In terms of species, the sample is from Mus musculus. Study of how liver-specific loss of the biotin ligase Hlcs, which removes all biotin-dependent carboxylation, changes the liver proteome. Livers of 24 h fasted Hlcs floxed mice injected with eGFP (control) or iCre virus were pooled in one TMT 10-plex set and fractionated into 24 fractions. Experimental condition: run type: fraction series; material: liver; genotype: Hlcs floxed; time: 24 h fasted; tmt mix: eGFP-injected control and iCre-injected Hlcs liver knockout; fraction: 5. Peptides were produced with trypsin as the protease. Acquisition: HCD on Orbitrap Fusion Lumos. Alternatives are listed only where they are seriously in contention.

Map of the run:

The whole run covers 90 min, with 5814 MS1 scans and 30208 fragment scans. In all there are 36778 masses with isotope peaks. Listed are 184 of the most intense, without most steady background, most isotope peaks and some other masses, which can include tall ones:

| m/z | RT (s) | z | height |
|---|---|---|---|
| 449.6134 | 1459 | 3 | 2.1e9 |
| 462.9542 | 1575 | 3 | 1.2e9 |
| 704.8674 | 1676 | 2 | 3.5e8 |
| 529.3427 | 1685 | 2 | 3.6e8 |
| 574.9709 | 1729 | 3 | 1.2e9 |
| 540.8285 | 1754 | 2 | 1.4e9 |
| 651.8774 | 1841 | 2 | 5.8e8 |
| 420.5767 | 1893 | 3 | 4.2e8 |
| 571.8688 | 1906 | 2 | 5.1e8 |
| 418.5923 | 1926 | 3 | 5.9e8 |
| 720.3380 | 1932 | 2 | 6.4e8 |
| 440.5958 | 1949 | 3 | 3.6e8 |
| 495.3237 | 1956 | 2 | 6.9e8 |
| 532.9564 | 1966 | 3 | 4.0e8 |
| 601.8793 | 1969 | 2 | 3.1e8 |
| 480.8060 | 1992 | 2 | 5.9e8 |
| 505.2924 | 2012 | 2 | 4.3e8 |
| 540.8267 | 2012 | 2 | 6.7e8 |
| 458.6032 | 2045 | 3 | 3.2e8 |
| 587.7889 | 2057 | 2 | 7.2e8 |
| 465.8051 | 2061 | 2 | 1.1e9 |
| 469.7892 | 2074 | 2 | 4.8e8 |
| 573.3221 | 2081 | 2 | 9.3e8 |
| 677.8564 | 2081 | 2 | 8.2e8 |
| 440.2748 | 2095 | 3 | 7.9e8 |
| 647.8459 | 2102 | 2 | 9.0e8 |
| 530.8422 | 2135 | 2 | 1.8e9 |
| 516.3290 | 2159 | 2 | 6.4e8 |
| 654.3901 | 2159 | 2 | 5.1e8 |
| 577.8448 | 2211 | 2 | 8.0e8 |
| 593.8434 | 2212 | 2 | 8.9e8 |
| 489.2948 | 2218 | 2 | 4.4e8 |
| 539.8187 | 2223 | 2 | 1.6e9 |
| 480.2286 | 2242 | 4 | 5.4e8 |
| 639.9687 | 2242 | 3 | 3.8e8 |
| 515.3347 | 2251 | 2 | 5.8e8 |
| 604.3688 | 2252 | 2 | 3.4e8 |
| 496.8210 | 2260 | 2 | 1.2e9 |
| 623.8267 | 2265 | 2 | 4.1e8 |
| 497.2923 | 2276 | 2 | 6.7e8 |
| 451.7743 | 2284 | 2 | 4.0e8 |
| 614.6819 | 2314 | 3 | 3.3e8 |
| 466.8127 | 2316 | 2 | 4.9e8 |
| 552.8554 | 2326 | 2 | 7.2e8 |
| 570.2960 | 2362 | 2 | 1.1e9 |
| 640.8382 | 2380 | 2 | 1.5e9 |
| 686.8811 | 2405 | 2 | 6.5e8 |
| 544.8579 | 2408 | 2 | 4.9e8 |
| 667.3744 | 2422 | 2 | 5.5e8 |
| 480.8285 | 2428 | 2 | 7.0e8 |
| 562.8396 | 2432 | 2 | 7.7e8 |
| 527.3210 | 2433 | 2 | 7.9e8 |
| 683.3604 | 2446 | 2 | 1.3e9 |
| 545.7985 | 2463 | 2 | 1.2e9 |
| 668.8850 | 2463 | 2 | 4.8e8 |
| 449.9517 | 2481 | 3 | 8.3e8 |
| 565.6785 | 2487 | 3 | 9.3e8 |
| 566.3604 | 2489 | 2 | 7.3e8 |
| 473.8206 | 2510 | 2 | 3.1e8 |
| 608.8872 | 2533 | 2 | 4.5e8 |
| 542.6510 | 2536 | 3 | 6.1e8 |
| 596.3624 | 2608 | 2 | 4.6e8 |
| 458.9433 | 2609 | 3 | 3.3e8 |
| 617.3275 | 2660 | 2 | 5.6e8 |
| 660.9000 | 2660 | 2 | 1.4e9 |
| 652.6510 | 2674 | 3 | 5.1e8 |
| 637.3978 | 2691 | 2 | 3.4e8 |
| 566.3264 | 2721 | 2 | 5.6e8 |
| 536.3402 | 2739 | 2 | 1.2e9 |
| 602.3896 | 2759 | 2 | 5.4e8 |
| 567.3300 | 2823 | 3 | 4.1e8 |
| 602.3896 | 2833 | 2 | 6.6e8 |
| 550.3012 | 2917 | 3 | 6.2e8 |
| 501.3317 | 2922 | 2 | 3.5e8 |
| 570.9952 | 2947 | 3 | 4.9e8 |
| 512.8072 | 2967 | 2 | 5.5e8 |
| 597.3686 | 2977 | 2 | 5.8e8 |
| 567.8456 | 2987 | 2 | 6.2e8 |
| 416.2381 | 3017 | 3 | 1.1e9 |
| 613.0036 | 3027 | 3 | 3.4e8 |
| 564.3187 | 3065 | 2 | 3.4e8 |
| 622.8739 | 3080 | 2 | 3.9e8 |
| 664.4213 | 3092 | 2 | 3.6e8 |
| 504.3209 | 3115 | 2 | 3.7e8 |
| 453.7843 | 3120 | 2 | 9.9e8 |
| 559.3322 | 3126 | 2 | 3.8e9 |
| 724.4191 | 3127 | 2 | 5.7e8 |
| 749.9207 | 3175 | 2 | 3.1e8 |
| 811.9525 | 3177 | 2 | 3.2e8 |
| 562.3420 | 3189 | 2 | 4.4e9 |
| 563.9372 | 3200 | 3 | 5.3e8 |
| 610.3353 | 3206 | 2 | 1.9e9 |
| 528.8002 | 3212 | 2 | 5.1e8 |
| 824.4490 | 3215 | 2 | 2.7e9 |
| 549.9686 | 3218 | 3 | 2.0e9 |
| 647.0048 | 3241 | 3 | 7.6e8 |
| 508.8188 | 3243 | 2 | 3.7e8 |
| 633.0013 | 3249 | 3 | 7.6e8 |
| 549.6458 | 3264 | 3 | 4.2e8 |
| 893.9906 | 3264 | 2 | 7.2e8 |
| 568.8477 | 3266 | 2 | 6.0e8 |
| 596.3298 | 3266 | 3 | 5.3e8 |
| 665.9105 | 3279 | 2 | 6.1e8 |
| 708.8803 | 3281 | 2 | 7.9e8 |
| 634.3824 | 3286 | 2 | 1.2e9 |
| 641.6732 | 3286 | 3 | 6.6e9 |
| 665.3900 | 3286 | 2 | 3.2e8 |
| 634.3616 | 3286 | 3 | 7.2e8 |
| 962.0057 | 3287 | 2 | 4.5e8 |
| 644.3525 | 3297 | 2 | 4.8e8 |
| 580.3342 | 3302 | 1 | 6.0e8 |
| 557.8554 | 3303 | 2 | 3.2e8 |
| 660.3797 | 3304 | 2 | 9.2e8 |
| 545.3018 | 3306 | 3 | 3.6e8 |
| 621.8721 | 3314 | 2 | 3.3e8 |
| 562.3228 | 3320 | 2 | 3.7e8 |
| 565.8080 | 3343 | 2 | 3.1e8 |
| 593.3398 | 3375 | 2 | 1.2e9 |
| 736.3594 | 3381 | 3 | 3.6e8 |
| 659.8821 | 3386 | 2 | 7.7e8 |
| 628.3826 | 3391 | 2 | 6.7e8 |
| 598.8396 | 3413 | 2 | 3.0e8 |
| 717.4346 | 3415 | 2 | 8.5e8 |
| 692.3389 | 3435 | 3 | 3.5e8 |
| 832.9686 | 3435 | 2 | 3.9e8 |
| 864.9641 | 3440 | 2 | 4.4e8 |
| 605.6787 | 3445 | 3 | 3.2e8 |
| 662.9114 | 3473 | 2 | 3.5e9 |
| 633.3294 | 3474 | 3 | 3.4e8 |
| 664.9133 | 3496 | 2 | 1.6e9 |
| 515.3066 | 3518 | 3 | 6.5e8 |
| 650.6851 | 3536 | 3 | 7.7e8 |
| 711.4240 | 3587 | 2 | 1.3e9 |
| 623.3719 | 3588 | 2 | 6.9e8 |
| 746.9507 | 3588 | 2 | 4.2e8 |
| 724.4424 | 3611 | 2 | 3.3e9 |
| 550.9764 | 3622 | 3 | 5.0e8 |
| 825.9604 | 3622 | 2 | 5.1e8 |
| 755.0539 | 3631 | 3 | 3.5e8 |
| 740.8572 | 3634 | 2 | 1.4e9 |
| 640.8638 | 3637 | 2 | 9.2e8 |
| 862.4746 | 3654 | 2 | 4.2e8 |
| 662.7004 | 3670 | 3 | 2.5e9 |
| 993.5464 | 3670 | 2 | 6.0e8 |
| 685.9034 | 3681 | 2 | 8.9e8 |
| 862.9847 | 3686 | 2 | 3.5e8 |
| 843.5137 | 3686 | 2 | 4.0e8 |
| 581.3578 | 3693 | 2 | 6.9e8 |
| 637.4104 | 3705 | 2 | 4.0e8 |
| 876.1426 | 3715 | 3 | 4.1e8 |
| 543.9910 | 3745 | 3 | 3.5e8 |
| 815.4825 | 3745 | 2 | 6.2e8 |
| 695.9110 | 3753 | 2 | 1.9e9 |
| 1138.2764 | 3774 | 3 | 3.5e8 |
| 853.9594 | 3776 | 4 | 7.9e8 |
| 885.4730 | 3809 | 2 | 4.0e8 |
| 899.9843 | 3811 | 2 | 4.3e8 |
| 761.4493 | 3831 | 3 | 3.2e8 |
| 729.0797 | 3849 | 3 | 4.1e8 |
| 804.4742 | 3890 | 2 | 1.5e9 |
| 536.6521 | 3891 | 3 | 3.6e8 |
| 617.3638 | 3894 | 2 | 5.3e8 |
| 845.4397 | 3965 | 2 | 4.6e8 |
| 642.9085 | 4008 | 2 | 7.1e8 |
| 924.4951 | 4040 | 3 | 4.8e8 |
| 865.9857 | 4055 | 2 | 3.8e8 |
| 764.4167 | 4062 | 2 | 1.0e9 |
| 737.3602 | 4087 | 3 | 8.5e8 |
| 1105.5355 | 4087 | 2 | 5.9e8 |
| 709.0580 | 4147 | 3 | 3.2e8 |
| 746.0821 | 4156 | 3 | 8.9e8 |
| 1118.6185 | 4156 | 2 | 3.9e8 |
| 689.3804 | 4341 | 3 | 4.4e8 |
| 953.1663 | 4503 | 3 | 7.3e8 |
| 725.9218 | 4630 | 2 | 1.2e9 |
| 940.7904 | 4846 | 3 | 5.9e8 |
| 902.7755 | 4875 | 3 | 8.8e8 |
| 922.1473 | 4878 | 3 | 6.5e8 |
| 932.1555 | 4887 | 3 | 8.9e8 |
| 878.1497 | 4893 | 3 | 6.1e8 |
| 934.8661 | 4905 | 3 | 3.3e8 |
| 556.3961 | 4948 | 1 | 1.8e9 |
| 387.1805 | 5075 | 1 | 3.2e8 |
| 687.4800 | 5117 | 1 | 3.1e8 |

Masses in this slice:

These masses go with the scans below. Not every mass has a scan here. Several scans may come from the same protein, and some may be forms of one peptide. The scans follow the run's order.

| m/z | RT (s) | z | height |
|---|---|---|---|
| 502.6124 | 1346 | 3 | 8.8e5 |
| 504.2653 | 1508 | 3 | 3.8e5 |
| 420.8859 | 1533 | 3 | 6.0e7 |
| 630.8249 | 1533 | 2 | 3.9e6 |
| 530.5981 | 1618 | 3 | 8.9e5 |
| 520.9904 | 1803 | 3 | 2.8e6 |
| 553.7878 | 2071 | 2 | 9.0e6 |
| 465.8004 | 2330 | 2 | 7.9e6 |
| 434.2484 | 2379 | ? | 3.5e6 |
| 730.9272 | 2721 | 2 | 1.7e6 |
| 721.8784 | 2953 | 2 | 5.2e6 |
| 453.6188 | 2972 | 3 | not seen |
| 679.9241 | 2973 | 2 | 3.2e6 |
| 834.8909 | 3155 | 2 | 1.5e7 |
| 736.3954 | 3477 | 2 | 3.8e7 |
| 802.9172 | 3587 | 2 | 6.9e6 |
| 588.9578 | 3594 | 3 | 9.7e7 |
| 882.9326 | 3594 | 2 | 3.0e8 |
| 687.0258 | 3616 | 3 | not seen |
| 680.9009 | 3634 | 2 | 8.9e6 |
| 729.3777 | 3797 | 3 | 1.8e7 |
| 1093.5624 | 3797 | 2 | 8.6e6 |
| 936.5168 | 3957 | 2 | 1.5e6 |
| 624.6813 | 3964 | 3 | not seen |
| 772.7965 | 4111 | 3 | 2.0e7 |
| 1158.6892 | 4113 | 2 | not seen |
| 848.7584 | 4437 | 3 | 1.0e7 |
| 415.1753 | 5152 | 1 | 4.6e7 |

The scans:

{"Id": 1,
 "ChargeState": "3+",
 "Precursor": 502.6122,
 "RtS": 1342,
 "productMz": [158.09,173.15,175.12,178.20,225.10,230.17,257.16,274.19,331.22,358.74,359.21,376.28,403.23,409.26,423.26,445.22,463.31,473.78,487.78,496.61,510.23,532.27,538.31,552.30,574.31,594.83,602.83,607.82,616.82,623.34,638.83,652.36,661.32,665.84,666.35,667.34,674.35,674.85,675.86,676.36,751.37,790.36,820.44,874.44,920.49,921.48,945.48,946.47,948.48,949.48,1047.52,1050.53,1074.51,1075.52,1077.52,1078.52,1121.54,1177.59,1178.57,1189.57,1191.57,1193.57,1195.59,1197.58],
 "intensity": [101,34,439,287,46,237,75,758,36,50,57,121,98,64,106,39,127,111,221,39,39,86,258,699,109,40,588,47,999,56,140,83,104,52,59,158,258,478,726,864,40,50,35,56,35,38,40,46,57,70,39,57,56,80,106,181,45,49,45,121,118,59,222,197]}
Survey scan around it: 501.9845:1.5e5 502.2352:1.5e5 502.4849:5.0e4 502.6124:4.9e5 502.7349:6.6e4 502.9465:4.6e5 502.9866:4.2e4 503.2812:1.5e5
Peptide: [TMT6plex]-EK[TMT6plex]EEEEVR
How sure: 0.99
Peak assignments: 175.12 [y1]; 274.19 [y2]; 403.23 [y3]; 532.27 [y4]; 661.32 [y5]; 790.36 [y6]; 574.31 [y7^2]; 359.21 [b1]; 358.74 [b2^2]; 423.26 [b3^2]; 487.78 [b4^2]; 552.30 [b5^2]; 616.82 [b6^2]; 158.09 [y1-NH3]; 257.16 [y2-NH3]; 607.82 [b6-H2O^2]; 331.22 [a1]; 496.61 [precursor-H2O^3]; 230.17 [whole tag]

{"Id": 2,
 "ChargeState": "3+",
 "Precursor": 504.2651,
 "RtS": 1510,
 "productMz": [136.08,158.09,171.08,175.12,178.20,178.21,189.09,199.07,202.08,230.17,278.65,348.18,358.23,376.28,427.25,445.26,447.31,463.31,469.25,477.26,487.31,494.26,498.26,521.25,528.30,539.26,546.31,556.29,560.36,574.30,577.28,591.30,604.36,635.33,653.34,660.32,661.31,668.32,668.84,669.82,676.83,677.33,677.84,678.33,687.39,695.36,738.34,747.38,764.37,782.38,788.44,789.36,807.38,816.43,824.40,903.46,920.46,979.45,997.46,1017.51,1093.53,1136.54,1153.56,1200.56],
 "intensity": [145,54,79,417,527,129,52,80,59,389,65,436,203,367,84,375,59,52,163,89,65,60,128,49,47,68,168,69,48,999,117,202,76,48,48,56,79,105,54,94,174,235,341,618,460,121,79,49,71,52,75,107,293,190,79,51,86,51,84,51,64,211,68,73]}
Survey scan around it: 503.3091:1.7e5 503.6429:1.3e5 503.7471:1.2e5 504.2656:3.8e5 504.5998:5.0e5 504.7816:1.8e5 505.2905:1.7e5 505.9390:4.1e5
Peptide: [TMT6plex]-QSELESNYRR
How sure: 0.99
Peak assignments: 175.12 [y1]; 695.36 [y5]; 348.18 [y5^2]; 824.40 [y6]; 469.25 [y7^2]; 1153.56 [y9]; 577.28 [y9^2]; 358.23 [b1]; 445.26 [b2]; 574.30 [b3]; 687.39 [b4]; 816.43 [b5]; 903.46 [b6]; 1017.51 [b7]; 668.84 [b9^2]; 158.09 [y1-NH3]; 477.26 [y3-NH3]; 591.30 [y4-NH3]; 678.33 [y5-NH3]; 807.38 [y6-NH3]; 920.46 [y7-NH3]; 1136.54 [y9-NH3]; 427.25 [b2-H2O]; 556.29 [b3-H2O]; 660.32 [b9-NH3^2]; 546.31 [a3]; 788.44 [a5]; 498.26 [precursor-H2O^3]; 202.08 [internal SN]; 521.25 [internal SNYR]; 136.08 [imm. Y]; 230.17 [whole tag]

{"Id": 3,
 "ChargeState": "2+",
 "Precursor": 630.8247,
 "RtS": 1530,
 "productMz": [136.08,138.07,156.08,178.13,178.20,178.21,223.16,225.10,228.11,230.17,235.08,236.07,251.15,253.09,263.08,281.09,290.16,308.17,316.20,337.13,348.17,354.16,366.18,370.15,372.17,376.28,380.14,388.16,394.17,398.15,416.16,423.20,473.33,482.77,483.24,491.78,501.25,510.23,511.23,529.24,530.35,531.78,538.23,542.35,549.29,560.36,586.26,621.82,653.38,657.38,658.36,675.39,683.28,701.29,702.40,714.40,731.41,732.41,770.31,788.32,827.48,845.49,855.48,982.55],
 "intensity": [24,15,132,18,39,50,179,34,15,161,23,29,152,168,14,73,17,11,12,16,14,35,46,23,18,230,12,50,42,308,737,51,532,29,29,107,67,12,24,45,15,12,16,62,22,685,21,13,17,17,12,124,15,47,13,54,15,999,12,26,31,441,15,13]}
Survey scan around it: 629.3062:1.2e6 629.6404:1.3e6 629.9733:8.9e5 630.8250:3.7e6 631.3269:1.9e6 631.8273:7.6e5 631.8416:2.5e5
Peptide: YDHLGDSPK[TMT6plex]
How sure: 0.99
Peak assignments: 376.28 [y1]; 473.33 [y2]; 560.36 [y3]; 675.39 [y4]; 732.41 [y5]; 845.49 [y6]; 982.55 [y7]; 491.78 [y7^2]; 549.29 [y8^2]; 416.16 [b3]; 529.24 [b4]; 586.26 [b5]; 701.29 [b6]; 788.32 [b7]; 542.35 [y3-H2O]; 657.38 [y4-H2O]; 658.36 [y4-NH3]; 714.40 [y5-H2O]; 827.48 [y6-H2O]; 482.77 [y7-H2O^2]; 398.15 [b3-H2O]; 511.23 [b4-H2O]; 683.28 [b6-H2O]; 770.31 [b7-H2O]; 388.16 [a3]; 501.25 [a4]; 621.82 [precursor-H2O^2]; 223.16 [internal HL-CO]; 225.10 [internal DH-CO]; 251.15 [internal HL]; 253.09 [internal DH]; 308.17 [internal HLG]; 366.18 [internal DHL]; 423.20 [internal DHLG]; 136.08 [imm. Y]; 230.17 [whole tag]

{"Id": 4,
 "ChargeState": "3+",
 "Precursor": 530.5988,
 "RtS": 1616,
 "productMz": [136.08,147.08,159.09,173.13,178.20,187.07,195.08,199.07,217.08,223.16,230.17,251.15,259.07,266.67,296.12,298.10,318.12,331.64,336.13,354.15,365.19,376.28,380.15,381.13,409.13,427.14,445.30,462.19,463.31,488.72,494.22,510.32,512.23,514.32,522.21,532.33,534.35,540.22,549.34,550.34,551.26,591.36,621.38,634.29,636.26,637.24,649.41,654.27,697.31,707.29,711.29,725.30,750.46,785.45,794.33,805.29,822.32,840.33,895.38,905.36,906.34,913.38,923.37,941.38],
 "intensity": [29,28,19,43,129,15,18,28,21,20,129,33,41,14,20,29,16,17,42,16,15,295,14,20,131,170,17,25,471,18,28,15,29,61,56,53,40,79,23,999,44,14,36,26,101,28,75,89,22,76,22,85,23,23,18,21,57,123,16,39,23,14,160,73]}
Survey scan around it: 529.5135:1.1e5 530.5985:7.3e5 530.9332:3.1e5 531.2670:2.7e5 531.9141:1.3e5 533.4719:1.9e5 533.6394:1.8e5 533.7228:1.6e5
Peptide: EC[Carbamidomethyl]HLNADTVSSK[TMT6plex]
How sure: 0.99
Peak assignments: 376.28 [y1]; 463.31 [y2]; 550.34 [y3]; 649.41 [y4]; 750.46 [y5]; 427.14 [b3]; 540.22 [b4]; 654.27 [b5]; 725.30 [b6]; 840.33 [b7]; 941.38 [b8]; 445.30 [y2-H2O]; 223.16 [y2-H2O^2]; 532.33 [y3-H2O]; 266.67 [y3-H2O^2]; 409.13 [b3-H2O]; 522.21 [b4-H2O]; 636.26 [b5-H2O]; 637.24 [b5-NH3]; 707.29 [b6-H2O]; 354.15 [b6-H2O^2]; 822.32 [b7-H2O]; 923.37 [b8-H2O]; 462.19 [b8-H2O^2]; 512.23 [a4]; 697.31 [a6]; 913.38 [a8]; 187.07 [internal AD]; 199.07 [internal DT-H2O]; 217.08 [internal DT]; 251.15 [internal HL]; 298.10 [internal C[Carbamidomethyl]H]; 365.19 [internal HLN]; 230.17 [whole tag]

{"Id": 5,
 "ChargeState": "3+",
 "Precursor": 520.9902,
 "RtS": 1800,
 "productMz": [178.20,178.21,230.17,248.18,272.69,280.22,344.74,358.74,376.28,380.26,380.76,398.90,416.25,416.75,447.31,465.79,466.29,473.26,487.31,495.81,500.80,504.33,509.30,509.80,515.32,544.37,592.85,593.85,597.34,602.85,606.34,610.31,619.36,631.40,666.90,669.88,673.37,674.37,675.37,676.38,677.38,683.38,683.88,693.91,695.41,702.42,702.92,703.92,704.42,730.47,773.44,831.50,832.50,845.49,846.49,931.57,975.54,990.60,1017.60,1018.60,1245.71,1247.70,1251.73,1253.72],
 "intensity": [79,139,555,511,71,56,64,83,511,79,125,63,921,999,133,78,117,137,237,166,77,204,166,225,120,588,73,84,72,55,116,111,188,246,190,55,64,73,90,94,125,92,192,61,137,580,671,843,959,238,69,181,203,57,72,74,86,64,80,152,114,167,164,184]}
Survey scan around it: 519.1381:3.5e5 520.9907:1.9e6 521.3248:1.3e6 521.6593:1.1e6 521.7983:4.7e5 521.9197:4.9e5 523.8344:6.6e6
Peptide: [TMT6plex]-K[TMT6plex]EDVSPAK[TMT6plex]
How sure: 0.99
Peak assignments: 376.28 [y1]; 447.31 [y2]; 544.37 [y3]; 272.69 [y3^2]; 631.40 [y4]; 730.47 [y5]; 845.49 [y6]; 358.74 [b2^2]; 831.50 [b3]; 416.25 [b3^2]; 465.79 [b4^2]; 1017.60 [b5]; 509.30 [b5^2]; 230.17 [whole tag]

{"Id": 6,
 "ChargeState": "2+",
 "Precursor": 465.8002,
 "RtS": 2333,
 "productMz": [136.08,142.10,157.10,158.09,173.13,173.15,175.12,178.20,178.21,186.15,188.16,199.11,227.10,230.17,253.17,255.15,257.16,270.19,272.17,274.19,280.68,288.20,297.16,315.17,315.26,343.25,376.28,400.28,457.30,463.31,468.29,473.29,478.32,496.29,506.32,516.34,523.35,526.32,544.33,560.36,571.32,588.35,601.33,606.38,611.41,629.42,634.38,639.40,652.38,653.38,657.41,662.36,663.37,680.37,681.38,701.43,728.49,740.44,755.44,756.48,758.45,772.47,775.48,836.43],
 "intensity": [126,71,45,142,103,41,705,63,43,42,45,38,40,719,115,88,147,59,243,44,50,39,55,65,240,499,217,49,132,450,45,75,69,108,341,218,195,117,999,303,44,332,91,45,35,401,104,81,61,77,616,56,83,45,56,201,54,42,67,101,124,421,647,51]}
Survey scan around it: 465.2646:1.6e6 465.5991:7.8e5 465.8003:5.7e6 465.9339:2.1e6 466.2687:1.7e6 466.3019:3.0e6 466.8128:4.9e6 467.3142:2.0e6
Peptide: [TMT6plex]-LGGSIVR
How sure: 0.99
Peak assignments: 175.12 [y1]; 274.19 [y2]; 588.35 [y6]; 343.25 [b1]; 400.28 [b2]; 457.30 [b3]; 544.33 [b4]; 657.41 [b5]; 756.48 [b6]; 158.09 [y1-NH3]; 257.16 [y2-NH3]; 571.32 [y6-NH3]; 526.32 [b4-H2O]; 639.40 [b5-H2O]; 315.26 [a1]; 516.34 [a4]; 629.42 [a5]; 728.49 [a6]; 315.17 [internal GGSI]; 230.17 [whole tag]

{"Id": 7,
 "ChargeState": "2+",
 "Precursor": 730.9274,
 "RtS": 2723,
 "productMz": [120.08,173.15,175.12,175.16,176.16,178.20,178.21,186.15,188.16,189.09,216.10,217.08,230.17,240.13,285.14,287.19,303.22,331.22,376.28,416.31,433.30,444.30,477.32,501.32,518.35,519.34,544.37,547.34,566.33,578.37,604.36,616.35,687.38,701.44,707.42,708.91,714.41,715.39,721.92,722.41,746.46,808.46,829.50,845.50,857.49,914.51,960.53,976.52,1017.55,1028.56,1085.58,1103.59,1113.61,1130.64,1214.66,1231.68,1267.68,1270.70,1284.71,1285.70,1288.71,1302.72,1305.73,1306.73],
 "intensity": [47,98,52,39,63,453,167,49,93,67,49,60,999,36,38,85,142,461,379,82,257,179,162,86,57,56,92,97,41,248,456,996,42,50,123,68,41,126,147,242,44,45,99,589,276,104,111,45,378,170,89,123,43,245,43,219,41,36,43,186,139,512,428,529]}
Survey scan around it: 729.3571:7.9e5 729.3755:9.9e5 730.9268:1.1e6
Peptide: [TMT6plex]-TLGDLQGNGK[TMT6plex]
How sure: 0.99
Peak assignments: 376.28 [y1]; 433.30 [y2]; 547.34 [y3]; 604.36 [y4]; 845.50 [y6]; 960.53 [y7]; 1017.55 [y8]; 1130.64 [y9]; 331.22 [b1]; 444.30 [b2]; 501.32 [b3]; 616.35 [b4]; 857.49 [b6]; 914.51 [b7]; 1028.56 [b8]; 1085.58 [b9]; 715.39 [y5-NH3]; 1113.61 [y9-NH3]; 303.22 [a1]; 416.31 [a2]; 829.50 [a6]; 721.92 [precursor-H2O^2]; 722.41 [precursor-NH3^2]; 230.17 [whole tag]

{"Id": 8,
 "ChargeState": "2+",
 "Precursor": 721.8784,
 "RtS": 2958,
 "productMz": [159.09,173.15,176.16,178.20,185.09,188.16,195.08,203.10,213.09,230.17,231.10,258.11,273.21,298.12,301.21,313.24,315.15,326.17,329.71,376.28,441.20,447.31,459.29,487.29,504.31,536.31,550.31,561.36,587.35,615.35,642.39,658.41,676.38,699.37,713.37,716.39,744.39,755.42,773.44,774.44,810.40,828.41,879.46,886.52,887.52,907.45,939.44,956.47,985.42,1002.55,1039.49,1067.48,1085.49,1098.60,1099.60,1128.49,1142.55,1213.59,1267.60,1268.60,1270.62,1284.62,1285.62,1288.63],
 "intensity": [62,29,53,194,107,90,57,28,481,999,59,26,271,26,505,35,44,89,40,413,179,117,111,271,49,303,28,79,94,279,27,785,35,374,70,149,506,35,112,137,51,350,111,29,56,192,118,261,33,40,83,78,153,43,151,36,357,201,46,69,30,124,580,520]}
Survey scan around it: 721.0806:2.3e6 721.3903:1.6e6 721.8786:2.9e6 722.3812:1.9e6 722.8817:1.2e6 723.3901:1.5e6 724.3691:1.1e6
Peptide: [TMT6plex]-AWQEYC[Carbamidomethyl]K[TMT6plex]
How sure: 0.99
Peak assignments: 376.28 [y1]; 536.31 [y2]; 699.37 [y3]; 828.41 [y4]; 956.47 [y5]; 1142.55 [y6]; 301.21 [b1]; 487.29 [b2]; 615.35 [b3]; 744.39 [b4]; 907.45 [b5]; 1067.48 [b6]; 810.40 [y4-H2O]; 939.44 [y5-NH3]; 273.21 [a1]; 459.29 [a2]; 587.35 [a3]; 716.39 [a4]; 879.46 [a5]; 1039.49 [a6]; 713.37 [precursor-NH3^2]; 258.11 [internal QE]; 315.15 [internal WQ]; 159.09 [imm. W]; 230.17 [whole tag]

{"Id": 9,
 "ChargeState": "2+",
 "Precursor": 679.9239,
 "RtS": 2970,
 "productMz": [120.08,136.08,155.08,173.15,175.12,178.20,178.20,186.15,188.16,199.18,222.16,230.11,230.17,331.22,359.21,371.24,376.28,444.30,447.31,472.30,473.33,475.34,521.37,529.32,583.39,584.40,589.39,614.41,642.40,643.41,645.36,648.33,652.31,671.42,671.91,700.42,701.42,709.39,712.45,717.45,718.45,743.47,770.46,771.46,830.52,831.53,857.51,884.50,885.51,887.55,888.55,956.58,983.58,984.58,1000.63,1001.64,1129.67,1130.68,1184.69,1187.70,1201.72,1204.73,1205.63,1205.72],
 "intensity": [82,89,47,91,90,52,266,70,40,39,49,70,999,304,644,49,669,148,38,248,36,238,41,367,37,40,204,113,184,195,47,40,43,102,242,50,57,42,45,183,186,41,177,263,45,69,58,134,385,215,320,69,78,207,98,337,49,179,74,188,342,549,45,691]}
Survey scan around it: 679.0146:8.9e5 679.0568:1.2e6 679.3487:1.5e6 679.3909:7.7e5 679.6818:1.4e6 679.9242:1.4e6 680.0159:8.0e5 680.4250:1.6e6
Peptide: [TMT6plex]-EIGIQNVK[TMT6plex]
How sure: 0.99
Peak assignments: 376.28 [y1]; 475.34 [y2]; 589.39 [y3]; 717.45 [y4]; 830.52 [y5]; 887.55 [y6]; 1000.63 [y7]; 359.21 [b1]; 472.30 [b2]; 529.32 [b3]; 642.40 [b4]; 770.46 [b5]; 884.50 [b6]; 983.58 [b7]; 700.42 [y4-NH3]; 331.22 [a1]; 444.30 [a2]; 614.41 [a4]; 230.17 [whole tag]

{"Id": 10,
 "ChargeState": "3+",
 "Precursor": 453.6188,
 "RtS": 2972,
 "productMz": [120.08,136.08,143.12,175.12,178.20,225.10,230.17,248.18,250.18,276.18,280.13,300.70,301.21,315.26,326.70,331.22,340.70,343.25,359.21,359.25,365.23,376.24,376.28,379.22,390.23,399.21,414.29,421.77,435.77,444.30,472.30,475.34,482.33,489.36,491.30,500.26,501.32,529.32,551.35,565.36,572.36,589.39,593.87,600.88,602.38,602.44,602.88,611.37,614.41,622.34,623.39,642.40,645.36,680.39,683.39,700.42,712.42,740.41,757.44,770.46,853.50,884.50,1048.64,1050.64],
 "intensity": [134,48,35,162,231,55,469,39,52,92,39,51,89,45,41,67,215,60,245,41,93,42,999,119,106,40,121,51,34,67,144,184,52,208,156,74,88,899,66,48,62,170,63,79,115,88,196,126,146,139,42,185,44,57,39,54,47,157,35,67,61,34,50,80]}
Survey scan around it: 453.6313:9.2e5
The same neutral mass as scan 9, in a different charge state and at about the same time. Recurring here: that scan's b2, b3, b4, b5, b6, y1, y2 and y3.
Peptide: [TMT6plex]-EIGIQNVK[TMT6plex]
How sure: 0.99
Peak assignments: 376.28 [y1]; 475.34 [y2]; 589.39 [y3]; 359.21 [b1]; 472.30 [b2]; 529.32 [b3]; 642.40 [b4]; 770.46 [b5]; 884.50 [b6]; 359.25 [y1-NH3]; 572.36 [y3-NH3]; 700.42 [y4-NH3]; 435.77 [y6-NH3^2]; 331.22 [a1]; 444.30 [a2]; 614.41 [a4]; 230.17 [whole tag]

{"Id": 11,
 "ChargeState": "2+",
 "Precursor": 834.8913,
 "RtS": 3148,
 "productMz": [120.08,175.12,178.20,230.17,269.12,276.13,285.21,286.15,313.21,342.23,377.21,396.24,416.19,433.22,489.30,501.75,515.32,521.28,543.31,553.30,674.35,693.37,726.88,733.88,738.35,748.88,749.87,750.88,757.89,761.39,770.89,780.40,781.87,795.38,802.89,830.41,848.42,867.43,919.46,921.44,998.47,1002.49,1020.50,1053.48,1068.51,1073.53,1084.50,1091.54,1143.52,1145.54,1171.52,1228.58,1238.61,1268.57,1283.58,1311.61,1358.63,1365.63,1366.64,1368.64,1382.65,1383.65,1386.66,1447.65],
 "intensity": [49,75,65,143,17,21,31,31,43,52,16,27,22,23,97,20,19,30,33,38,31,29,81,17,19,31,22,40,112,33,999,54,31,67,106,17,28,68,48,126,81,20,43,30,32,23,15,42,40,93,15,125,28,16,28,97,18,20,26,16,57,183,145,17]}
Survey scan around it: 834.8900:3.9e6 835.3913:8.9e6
Peptide: [TMT6plex]-M[Oxidation]M[Oxidation]FMSSATAFQR
How sure: 0.90
Peak assignments: 175.12 [y1]; 521.28 [y4]; 693.37 [y6]; 780.40 [y7]; 867.43 [y8]; 998.47 [y9]; 1145.54 [y10]; 377.21 [b1]; 286.15 [y2-NH3]; 433.22 [y3-NH3]; 1228.58 [y11-CH4SO]; 738.35 [b4-CH4SO]; 1084.50 [b8-CH4SO]; 802.89 [precursor-CH4SO^2]; 120.08 [imm. F]; 230.17 [whole tag]

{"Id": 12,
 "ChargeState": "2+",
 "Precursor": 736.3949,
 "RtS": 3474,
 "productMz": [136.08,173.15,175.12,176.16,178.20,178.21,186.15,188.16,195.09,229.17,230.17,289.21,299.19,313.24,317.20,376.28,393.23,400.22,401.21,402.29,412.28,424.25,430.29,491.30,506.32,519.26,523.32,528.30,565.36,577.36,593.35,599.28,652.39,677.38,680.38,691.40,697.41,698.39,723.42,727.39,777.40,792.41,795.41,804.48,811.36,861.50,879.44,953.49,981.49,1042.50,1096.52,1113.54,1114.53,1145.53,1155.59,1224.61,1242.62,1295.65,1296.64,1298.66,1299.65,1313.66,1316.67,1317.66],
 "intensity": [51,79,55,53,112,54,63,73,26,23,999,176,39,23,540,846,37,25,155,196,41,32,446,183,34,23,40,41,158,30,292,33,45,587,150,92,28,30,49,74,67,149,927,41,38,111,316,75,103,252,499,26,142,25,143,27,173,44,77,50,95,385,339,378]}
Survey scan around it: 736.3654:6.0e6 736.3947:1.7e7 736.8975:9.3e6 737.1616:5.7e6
Peptide: [TMT6plex]-SLYSDWDK[TMT6plex]
How sure: 0.99
Peak assignments: 376.28 [y1]; 491.30 [y2]; 677.38 [y3]; 792.41 [y4]; 879.44 [y5]; 1042.50 [y6]; 1155.59 [y7]; 317.20 [b1]; 430.29 [b2]; 593.35 [b3]; 680.38 [b4]; 795.41 [b5]; 981.49 [b6]; 1096.52 [b7]; 412.28 [b2-H2O]; 777.40 [b5-H2O]; 289.21 [a1]; 402.29 [a2]; 565.36 [a3]; 652.39 [a4]; 953.49 [a6]; 727.39 [precursor-H2O^2]; 136.08 [imm. Y]; 230.17 [whole tag]

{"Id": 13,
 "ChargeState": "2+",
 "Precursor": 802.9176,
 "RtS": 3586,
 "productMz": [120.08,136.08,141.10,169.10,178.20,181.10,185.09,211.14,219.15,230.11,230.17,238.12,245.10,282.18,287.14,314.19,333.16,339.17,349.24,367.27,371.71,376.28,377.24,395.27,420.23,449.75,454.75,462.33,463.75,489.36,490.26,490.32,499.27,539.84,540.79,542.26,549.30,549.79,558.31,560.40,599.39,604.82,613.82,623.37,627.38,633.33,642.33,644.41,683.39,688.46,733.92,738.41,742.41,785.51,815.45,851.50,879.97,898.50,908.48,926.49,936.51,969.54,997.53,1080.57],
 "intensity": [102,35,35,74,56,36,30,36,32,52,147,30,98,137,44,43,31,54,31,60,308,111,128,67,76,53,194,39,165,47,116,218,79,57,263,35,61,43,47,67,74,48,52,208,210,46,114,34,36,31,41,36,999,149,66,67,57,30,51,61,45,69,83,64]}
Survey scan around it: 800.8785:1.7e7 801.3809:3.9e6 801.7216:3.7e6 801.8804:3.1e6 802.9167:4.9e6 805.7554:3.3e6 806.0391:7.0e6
Peptide: [TMT6plex]-FLHDPSATQGFVG
How sure: 0.99
Peak assignments: 377.24 [b1]; 490.32 [b2]; 627.38 [b3]; 742.41 [b4]; 926.49 [b6]; 463.75 [b6^2]; 997.53 [b7]; 499.27 [b7^2]; 549.79 [b8^2]; 613.82 [b9^2]; 642.33 [b10^2]; 908.48 [b6-H2O]; 454.75 [b6-H2O^2]; 490.26 [b7-H2O^2]; 1080.57 [b8-H2O]; 540.79 [b8-H2O^2]; 604.82 [b9-H2O^2]; 633.33 [b10-H2O^2]; 349.24 [a1]; 462.33 [a2]; 599.39 [a3]; 898.50 [a6]; 969.54 [a7]; 185.09 [internal PS]; 230.11 [internal TQ]; 287.14 [internal TQG]; 333.16 [internal QGF]; 542.26 [internal PSATQG]; 120.08 [imm. F]; 230.17 [whole tag]

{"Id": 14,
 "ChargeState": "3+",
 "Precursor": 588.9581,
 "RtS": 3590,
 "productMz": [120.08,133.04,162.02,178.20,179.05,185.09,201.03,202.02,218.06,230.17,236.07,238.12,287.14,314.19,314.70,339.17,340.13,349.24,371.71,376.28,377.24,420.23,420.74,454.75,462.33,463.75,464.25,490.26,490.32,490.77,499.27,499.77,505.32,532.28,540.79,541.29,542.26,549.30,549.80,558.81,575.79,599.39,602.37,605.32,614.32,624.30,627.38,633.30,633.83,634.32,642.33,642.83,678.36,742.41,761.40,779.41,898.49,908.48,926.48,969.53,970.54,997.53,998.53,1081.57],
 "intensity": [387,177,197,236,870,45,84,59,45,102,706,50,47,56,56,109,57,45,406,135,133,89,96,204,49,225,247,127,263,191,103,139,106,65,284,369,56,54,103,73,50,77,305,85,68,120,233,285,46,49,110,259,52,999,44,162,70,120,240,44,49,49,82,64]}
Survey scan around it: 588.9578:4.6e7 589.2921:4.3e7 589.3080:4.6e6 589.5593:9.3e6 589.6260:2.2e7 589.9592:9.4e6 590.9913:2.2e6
Compared with scan 13, the neutral mass is about 160.03 Da heavier. Shared peaks include that scan's b1, b2, b3, b4, b6^2, b7, b7^2 and b10^2.
Peptide: [TMT6plex]-FLHDPSATQGFVGC[Carbamidomethyl]
How sure: 0.99
Peak assignments: 179.05 [y1]; 236.07 [y2]; 377.24 [b1]; 490.32 [b2]; 627.38 [b3]; 314.19 [b3^2]; 742.41 [b4]; 371.71 [b4^2]; 420.23 [b5^2]; 463.75 [b6^2]; 997.53 [b7]; 499.27 [b7^2]; 642.33 [b10^2]; 218.06 [y2-H2O]; 908.48 [b6-H2O]; 454.75 [b6-H2O^2]; 490.26 [b7-H2O^2]; 540.79 [b8-H2O^2]; 349.24 [a1]; 462.33 [a2]; 599.39 [a3]; 969.53 [a7]; 185.09 [internal PS]; 287.14 [internal TQG]; 542.26 [internal PSATQG]; 120.08 [imm. F]; 133.04 [imm. C(cam)]; 230.17 [whole tag]; 464.25 [b6^2+i]; 541.29 [b8-H2O^2+i]; 970.54 [a7+i]

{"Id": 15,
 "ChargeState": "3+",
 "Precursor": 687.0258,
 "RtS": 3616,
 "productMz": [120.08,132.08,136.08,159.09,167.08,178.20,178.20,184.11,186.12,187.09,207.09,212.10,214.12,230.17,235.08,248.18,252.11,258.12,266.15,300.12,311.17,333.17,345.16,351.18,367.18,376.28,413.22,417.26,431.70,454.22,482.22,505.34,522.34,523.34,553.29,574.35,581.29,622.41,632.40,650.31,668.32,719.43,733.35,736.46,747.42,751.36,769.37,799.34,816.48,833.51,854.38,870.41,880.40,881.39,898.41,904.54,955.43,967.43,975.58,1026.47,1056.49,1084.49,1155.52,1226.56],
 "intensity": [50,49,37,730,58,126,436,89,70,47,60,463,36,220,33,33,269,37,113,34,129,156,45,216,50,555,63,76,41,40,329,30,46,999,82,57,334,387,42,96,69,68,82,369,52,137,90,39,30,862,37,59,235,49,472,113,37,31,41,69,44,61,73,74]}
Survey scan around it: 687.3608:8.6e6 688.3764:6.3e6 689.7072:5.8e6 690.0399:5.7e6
Peptide: HNVMVSTEWAAPNVFK[TMT6plex]
How sure: 0.99
Peak assignments: 376.28 [y1]; 523.34 [y2]; 622.41 [y3]; 736.46 [y4]; 833.51 [y5]; 417.26 [y5^2]; 904.54 [y6]; 975.58 [y7]; 252.11 [b2]; 351.18 [b3]; 482.22 [b4]; 581.29 [b5]; 668.32 [b6]; 769.37 [b7]; 898.41 [b8]; 1084.49 [b9]; 1155.52 [b10]; 1226.56 [b11]; 505.34 [y2-H2O]; 719.43 [y4-NH3]; 816.48 [y5-NH3]; 235.08 [b2-NH3]; 333.17 [b3-H2O]; 650.31 [b6-H2O]; 751.36 [b7-H2O]; 880.40 [b8-H2O]; 881.39 [b8-NH3]; 454.22 [a4]; 553.29 [a5]; 870.41 [a8]; 1056.49 [a9]; 184.11 [internal PN-CO]; 186.12 [internal NV-CO]; 212.10 [internal PN]; 214.12 [internal NV]; 258.12 [internal WA]; 311.17 [internal PNV]; 345.16 [internal NVM]; 120.08 [imm. F]; 159.09 [imm. W]; 230.17 [whole tag]

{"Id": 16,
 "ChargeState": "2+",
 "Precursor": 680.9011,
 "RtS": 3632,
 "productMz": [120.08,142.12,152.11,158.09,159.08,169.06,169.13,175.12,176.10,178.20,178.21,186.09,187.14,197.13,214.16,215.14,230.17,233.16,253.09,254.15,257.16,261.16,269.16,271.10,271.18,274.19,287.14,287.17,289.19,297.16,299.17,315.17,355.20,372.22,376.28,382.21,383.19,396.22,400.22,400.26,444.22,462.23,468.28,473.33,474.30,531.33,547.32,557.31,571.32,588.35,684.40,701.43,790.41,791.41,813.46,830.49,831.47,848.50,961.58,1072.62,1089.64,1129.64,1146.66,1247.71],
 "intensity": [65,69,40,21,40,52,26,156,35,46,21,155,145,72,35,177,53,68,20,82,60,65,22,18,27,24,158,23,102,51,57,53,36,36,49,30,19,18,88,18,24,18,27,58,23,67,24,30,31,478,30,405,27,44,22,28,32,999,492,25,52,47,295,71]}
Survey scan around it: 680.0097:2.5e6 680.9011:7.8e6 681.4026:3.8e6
Compared with scan 6, the neutral mass is about 430.20 Da heavier. Shared peaks include that scan's y1, y2 and y6.
Peptide: LTGQIFLGGSIVR
How sure: 0.99
Peak assignments: 175.12 [y1]; 274.19 [y2]; 474.30 [y4]; 531.33 [y5]; 588.35 [y6]; 701.43 [y7]; 848.50 [y8]; 961.58 [y9]; 1089.64 [y10]; 1146.66 [y11]; 1247.71 [y12]; 215.14 [b2]; 400.22 [b4]; 158.09 [y1-NH3]; 257.16 [y2-NH3]; 571.32 [y6-NH3]; 684.40 [y7-NH3]; 831.47 [y8-NH3]; 1072.62 [y10-NH3]; 1129.64 [y11-NH3]; 197.13 [b2-H2O]; 254.15 [b3-H2O]; 382.21 [b4-H2O]; 383.19 [b4-NH3]; 187.14 [a2]; 372.22 [a4]; 159.08 [internal TG]; 186.09 [internal GQ]; 233.16 [internal IF-CO]; 261.16 [internal IF]; 287.14 [internal TGQ]; 299.17 [internal GQI]; 315.17 [internal LGGS]; 120.08 [imm. F]

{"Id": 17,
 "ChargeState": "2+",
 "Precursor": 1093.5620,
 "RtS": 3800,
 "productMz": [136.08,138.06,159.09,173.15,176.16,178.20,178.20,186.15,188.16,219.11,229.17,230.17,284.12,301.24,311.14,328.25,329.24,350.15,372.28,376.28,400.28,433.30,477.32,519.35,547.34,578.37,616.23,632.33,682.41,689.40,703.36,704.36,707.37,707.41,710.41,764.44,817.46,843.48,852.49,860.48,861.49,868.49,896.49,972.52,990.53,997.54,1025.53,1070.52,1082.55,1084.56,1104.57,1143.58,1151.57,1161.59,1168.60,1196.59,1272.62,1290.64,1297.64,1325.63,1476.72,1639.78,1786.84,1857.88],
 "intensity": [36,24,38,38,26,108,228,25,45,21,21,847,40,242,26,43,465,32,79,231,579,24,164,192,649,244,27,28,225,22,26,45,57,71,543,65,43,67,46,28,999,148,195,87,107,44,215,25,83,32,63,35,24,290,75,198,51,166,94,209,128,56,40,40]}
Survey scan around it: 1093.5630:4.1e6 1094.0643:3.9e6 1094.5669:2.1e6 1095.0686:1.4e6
Peptide: [TMT6plex]-VAFYWEGNEPGETTK[TMT6plex]
How sure: 0.99
Peak assignments: 376.28 [y1]; 477.32 [y2]; 578.37 [y3]; 707.41 [y4]; 764.44 [y5]; 861.49 [y6]; 990.53 [y7]; 1104.57 [y8]; 1161.59 [y9]; 1290.64 [y10]; 1476.72 [y11]; 1639.78 [y12]; 1786.84 [y13]; 1857.88 [y14]; 329.24 [b1]; 400.28 [b2]; 547.34 [b3]; 710.41 [b4]; 896.49 [b5]; 1025.53 [b6]; 1082.55 [b7]; 1196.59 [b8]; 1325.63 [b9]; 689.40 [y4-H2O]; 843.48 [y6-H2O]; 972.52 [y7-H2O]; 1143.58 [y9-H2O]; 1272.62 [y10-H2O]; 301.24 [a1]; 372.28 [a2]; 519.35 [a3]; 682.41 [a4]; 868.49 [a5]; 997.54 [a6]; 1168.60 [a8]; 1297.64 [a9]; 1084.56 [precursor-H2O^2]; 219.11 [internal AF]; 284.12 [internal EPG]; 311.14 [internal FY]; 350.15 [internal YW]; 136.08 [imm. Y]; 159.09 [imm. W]; 230.17 [whole tag]

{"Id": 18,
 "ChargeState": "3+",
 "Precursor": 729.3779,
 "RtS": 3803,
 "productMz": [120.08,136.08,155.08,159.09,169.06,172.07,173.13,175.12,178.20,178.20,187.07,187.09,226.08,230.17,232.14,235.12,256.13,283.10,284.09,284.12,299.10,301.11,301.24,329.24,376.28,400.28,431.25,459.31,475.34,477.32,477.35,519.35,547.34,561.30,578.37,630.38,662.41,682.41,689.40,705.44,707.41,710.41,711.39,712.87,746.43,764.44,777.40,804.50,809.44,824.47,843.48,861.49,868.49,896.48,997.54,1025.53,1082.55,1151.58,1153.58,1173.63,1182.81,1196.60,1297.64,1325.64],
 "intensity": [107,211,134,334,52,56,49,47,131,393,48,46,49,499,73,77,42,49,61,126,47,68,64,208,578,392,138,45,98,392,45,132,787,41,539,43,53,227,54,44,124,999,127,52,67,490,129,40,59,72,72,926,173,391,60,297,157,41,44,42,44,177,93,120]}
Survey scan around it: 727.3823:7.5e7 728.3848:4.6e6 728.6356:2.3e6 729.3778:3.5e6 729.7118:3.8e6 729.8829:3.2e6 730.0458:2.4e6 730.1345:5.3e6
Same neutral mass as scan 17, in a different charge state and at about the same time. Recurring here: that scan's b8, b9, y1, y2, y3, y4, y5 and y6.
Peptide: [TMT6plex]-VAFYWEGNEPGETTK[TMT6plex]
How sure: 0.99
Peak assignments: 376.28 [y1]; 477.32 [y2]; 578.37 [y3]; 707.41 [y4]; 764.44 [y5]; 861.49 [y6]; 431.25 [y6^2]; 329.24 [b1]; 400.28 [b2]; 547.34 [b3]; 710.41 [b4]; 896.48 [b5]; 1025.53 [b6]; 1082.55 [b7]; 1196.60 [b8]; 1325.64 [b9]; 459.31 [y2-H2O]; 689.40 [y4-H2O]; 746.43 [y5-H2O]; 843.48 [y6-H2O]; 301.24 [a1]; 519.35 [a3]; 682.41 [a4]; 868.49 [a5]; 997.54 [a6]; 1297.64 [a9]; 155.08 [internal PG]; 169.06 [internal EG-H2O]; 172.07 [internal GN]; 187.07 [internal EG]; 283.10 [internal EGN-H2O]; 284.12 [internal EPG]; 301.11 [internal EGN]; 120.08 [imm. F]; 136.08 [imm. Y]; 159.09 [imm. W]; 230.17 [whole tag]
Likely interfering peptide: [TMT6plex]-YVAVM[Oxidation]PPHIGDQPLTGAYTVTLDGR [z=4] - 175.12 [y1]; 232.14 [y2]; 561.30 [y5]; 662.41 [b4]; 809.44 [b5]; 1153.58 [y11]

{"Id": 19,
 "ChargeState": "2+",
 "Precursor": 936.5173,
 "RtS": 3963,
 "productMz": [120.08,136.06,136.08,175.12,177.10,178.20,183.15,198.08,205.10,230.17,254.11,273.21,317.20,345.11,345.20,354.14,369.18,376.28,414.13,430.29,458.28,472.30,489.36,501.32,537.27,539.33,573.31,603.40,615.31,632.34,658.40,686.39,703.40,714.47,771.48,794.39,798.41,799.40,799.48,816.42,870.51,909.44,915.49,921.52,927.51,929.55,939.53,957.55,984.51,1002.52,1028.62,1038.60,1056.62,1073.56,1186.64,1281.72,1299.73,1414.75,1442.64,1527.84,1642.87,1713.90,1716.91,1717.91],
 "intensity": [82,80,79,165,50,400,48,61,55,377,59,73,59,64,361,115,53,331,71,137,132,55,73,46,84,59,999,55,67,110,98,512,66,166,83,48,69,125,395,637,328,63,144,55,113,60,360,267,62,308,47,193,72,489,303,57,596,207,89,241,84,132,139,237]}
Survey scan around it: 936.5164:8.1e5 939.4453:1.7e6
Peptide: [TMT6plex]-DLDLLASVPSPSSVSR
How sure: 0.99
Peak assignments: 175.12 [y1]; 632.34 [y6]; 816.42 [y8]; 915.49 [y9]; 1002.52 [y10]; 1073.56 [y11]; 1186.64 [y12]; 1299.73 [y13]; 1414.75 [y14]; 1527.84 [y15]; 345.20 [b1]; 458.28 [b2]; 573.31 [b3]; 686.39 [b4]; 799.48 [b5]; 870.51 [b6]; 957.55 [b7]; 1056.62 [b8]; 615.31 [y6-NH3]; 798.41 [y8-H2O]; 799.40 [y8-NH3]; 984.51 [y10-H2O]; 1281.72 [y13-H2O]; 939.53 [b7-H2O]; 1038.60 [b8-H2O]; 317.20 [a1]; 430.29 [a2]; 658.40 [a4]; 771.48 [a5]; 929.55 [a7]; 1028.62 [a8]; 927.51 [precursor-H2O^2]; 369.18 [internal PSPS]; 230.17 [whole tag]

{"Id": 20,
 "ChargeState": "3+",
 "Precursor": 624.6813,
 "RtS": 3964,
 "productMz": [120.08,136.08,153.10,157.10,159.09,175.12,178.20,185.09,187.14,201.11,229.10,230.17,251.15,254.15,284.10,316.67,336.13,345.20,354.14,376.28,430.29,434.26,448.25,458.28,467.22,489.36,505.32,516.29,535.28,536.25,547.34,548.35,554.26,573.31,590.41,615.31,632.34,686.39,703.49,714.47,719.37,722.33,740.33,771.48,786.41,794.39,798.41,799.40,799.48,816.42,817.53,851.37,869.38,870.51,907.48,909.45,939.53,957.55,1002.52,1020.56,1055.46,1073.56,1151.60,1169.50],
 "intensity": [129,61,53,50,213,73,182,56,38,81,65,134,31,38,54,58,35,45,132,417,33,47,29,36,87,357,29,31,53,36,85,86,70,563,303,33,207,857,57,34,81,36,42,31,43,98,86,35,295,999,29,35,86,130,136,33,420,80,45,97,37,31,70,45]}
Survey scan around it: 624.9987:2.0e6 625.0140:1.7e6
The same neutral mass as scan 19, at another charge and at about the same time. The peaks in common include scan 19's b5, b6, b7, y1, y6, y8, y10 and y11.
Peptide: [TMT6plex]-DLDLLASVPSPSSVSR
How sure: 0.99
Peak assignments: 175.12 [y1]; 448.25 [y4]; 535.28 [y5]; 632.34 [y6]; 316.67 [y6^2]; 719.37 [y7]; 816.42 [y8]; 1002.52 [y10]; 1073.56 [y11]; 345.20 [b1]; 458.28 [b2]; 573.31 [b3]; 686.39 [b4]; 799.48 [b5]; 870.51 [b6]; 957.55 [b7]; 615.31 [y6-NH3]; 798.41 [y8-H2O]; 799.40 [y8-NH3]; 939.53 [b7-H2O]; 430.29 [a2]; 771.48 [a5]; 157.10 [internal PS-CO]; 185.09 [internal PS]; 230.17 [whole tag]

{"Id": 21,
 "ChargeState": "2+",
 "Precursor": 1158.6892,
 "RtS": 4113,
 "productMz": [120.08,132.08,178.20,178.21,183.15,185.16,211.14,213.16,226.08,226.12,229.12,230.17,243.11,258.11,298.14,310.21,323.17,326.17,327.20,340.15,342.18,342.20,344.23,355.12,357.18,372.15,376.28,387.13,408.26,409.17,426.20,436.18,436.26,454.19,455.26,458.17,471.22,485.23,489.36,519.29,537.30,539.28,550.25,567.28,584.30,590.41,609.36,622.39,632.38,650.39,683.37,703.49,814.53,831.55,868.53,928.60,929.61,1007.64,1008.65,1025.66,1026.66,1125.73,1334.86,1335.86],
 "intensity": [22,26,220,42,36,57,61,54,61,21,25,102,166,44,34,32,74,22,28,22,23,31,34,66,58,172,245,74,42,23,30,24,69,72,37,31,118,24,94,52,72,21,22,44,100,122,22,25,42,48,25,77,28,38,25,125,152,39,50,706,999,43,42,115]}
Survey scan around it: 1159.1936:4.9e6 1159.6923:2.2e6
Peptide: LVNQEVLADPLVPPQLTIK[TMT6plex]
How sure: 0.99
Peak assignments: 376.28 [y1]; 489.36 [y2]; 590.41 [y3]; 703.49 [y4]; 831.55 [y5]; 928.60 [y6]; 1025.66 [y7]; 1334.86 [y10]; 213.16 [b2]; 327.20 [b3]; 455.26 [b4]; 584.30 [b5]; 683.37 [b6]; 814.53 [y5-NH3]; 1007.64 [y7-H2O]; 567.28 [b5-NH3]; 185.16 [a2]; 310.21 [internal PLV]; 323.17 [internal PPQ]; 326.17 [internal DPL]; 342.18 [internal VNQ]; 342.20 [internal EVL]; 357.18 [internal QEV]; 372.15 [internal NQE]; 436.26 [internal PPQL]; 471.22 [internal VNQE]; 537.30 [internal PPQLT]; 632.38 [internal PLVPPQ]; 650.39 [internal PPQLTI]; 230.17 [whole tag]

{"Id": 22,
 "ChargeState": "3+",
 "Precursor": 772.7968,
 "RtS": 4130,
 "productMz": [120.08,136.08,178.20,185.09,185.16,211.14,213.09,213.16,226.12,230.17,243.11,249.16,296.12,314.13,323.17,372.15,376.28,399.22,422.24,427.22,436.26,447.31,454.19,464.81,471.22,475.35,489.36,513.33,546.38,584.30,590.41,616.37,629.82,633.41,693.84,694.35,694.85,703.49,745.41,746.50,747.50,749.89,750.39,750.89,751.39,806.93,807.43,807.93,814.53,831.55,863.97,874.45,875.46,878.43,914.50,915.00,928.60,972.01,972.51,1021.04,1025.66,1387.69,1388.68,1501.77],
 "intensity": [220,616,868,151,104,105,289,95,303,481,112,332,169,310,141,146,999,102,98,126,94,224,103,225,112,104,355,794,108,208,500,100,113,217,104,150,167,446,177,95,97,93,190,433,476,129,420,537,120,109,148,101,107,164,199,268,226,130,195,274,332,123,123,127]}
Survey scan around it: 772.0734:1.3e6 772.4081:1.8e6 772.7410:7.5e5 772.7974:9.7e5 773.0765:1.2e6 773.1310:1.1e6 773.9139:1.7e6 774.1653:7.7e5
The same neutral mass as scan 21, at another charge and at about the same time. Recurring here: scan 21's b5, y1, y2, y3, y4, y5, y6 and y7.
Peptide: LVNQEVLADPLVPPQLTIK[TMT6plex]
How sure: 0.99
Peak assignments: 376.28 [y1]; 489.36 [y2]; 590.41 [y3]; 703.49 [y4]; 831.55 [y5]; 928.60 [y6]; 464.81 [y6^2]; 1025.66 [y7]; 513.33 [y7^2]; 213.16 [b2]; 584.30 [b5]; 814.53 [y5-NH3]; 185.16 [a2]; 323.17 [internal PPQ]; 372.15 [internal NQE]; 399.22 [internal VLAD]; 422.24 [internal VPPQ]; 436.26 [internal PPQL]; 471.22 [internal VNQE]; 230.17 [whole tag]

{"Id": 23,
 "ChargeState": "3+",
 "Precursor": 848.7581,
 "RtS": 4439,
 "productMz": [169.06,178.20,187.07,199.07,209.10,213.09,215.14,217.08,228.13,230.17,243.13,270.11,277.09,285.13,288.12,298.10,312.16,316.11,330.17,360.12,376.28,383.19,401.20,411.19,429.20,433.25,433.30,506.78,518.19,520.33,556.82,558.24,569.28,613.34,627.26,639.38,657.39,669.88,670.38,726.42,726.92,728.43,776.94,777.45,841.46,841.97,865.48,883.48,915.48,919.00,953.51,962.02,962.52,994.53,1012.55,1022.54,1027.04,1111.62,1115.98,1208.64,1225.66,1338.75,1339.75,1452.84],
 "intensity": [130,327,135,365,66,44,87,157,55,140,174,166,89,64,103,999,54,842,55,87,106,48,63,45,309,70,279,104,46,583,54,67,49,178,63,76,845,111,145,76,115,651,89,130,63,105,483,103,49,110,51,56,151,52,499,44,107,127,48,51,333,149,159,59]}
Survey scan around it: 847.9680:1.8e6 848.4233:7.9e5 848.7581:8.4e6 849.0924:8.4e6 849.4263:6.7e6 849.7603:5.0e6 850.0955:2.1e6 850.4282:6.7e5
Peptide: [Acetyl]-GSELESAM[Oxidation]ETLINVFHAHSGK[TMT6plex]
How sure: 0.99
Peak assignments: 376.28 [y1]; 433.30 [y2]; 520.33 [y3]; 657.39 [y4]; 728.43 [y5]; 865.48 [y6]; 433.25 [y6^2]; 1012.55 [y7]; 506.78 [y7^2]; 1111.62 [y8]; 1225.66 [y9]; 613.34 [y9^2]; 1338.75 [y10]; 669.88 [y10^2]; 726.42 [y11^2]; 776.94 [y12^2]; 841.46 [y13^2]; 187.07 [b2]; 316.11 [b3]; 429.20 [b4]; 558.24 [b5]; 639.38 [y4-H2O]; 1208.64 [y9-NH3]; 169.06 [b2-H2O]; 298.10 [b3-H2O]; 411.19 [b4-H2O]; 627.26 [b6-H2O]; 288.12 [a3]; 401.20 [a4]; 199.07 [internal SE-H2O]; 209.10 [internal HA]; 215.14 [internal TL]; 217.08 [internal SE]; 228.13 [internal IN]; 243.13 [internal EL]; 277.09 [internal M[Oxidation]E]; 285.13 [internal FH]; 312.16 [internal SEL-H2O]; 330.17 [internal SEL]; 230.17 [whole tag]; 670.38 [y10^2+i]; 726.92 [y11^2+i]; 777.45 [y12^2+i]; 841.97 [y13^2+i]; 1339.75 [y10+i]

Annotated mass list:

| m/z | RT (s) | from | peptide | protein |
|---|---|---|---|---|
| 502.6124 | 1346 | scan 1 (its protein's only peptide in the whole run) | [TMT6plex]-EK[TMT6plex]EEEEVR | Dnajc2 (rests on one peptide) |
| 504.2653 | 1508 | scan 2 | [TMT6plex]-QSELESNYRR | Os9 |
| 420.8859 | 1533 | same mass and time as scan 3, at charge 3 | YDHLGDSPK[TMT6plex] | Ndufs1 |
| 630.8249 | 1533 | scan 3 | YDHLGDSPK[TMT6plex] | Ndufs1 |
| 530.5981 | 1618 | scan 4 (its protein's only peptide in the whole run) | EC[Carbamidomethyl]HLNADTVSSK[TMT6plex] | Ap2b1 (rests on one peptide) |
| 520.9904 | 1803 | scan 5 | [TMT6plex]-K[TMT6plex]EDVSPAK[TMT6plex] | Os9 |
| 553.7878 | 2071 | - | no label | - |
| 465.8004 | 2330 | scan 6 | [TMT6plex]-LGGSIVR | Selenbp2 (or a close relative) |
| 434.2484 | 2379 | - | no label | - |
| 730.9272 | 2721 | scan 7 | [TMT6plex]-TLGDLQGNGK[TMT6plex] | Selenbp2 (or a close relative) |
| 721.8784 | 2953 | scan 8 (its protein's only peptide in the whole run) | [TMT6plex]-AWQEYC[Carbamidomethyl]K[TMT6plex] | Tm7sf2 (rests on one peptide) |
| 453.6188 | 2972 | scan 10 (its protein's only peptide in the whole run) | [TMT6plex]-EIGIQNVK[TMT6plex] | Gtf2f2 (rests on one peptide) |
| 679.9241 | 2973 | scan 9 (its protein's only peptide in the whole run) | [TMT6plex]-EIGIQNVK[TMT6plex] | Gtf2f2 (rests on one peptide) |
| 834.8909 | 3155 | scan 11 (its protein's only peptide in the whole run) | [TMT6plex]-M[Oxidation]M[Oxidation]FMSSATAFQR | Mgst1 (rests on one peptide) |
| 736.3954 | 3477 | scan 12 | [TMT6plex]-SLYSDWDK[TMT6plex] | Selenbp2 |
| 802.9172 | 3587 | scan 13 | [TMT6plex]-FLHDPSATQGFVG | Selenbp2 (or a close relative) |
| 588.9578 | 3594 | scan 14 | [TMT6plex]-FLHDPSATQGFVGC[Carbamidomethyl] | Selenbp2 (or a close relative) |
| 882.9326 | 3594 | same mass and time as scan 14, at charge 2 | [TMT6plex]-FLHDPSATQGFVGC[Carbamidomethyl] | Selenbp2 (or a close relative) |
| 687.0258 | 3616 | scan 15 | HNVMVSTEWAAPNVFK[TMT6plex] | Selenbp2 (or a close relative) |
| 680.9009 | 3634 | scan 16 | LTGQIFLGGSIVR | Selenbp2 |
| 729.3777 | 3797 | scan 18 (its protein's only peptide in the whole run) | [TMT6plex]-VAFYWEGNEPGETTK[TMT6plex] | Acss2 (rests on one peptide) |
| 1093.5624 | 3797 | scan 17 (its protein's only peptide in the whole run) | [TMT6plex]-VAFYWEGNEPGETTK[TMT6plex] | Acss2 (rests on one peptide) |
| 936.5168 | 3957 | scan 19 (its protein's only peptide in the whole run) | [TMT6plex]-DLDLLASVPSPSSVSR | Smap2 (rests on one peptide) |
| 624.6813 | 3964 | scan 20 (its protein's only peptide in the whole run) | [TMT6plex]-DLDLLASVPSPSSVSR | Smap2 (rests on one peptide) |
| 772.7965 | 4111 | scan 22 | LVNQEVLADPLVPPQLTIK[TMT6plex] | Ndufs1 |
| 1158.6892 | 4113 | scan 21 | LVNQEVLADPLVPPQLTIK[TMT6plex] | Ndufs1 |
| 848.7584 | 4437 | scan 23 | [Acetyl]-GSELESAM[Oxidation]ETLINVFHAHSGK[TMT6plex] | S100a1 |
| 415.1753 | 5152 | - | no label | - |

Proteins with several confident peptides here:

- Scans 2 and 5: 2 peptides of Protein OS-9 (Os9, Q8K2C7). These scans cover residues 296-303 and 645-654 of its 672 residues.
- Scans 3, 21 and 22: 2 peptides of NADH-ubiquinone oxidoreductase 75 kDa subunit, mitochondrial (Ndufs1, Q91VD9). These scans cover residues 442-450 and 674-692 of its 727 residues.
- Scans 6, 7, 12, 13, 14, 15 and 16: 7 peptides of Selenium-binding protein 2 (Selenbp2, Q63836). These scans cover residues 151-160, 196-211, 255-268, 345-357 and 404-411 of its 472 residues. 5 of the peptides could also come from a close relative.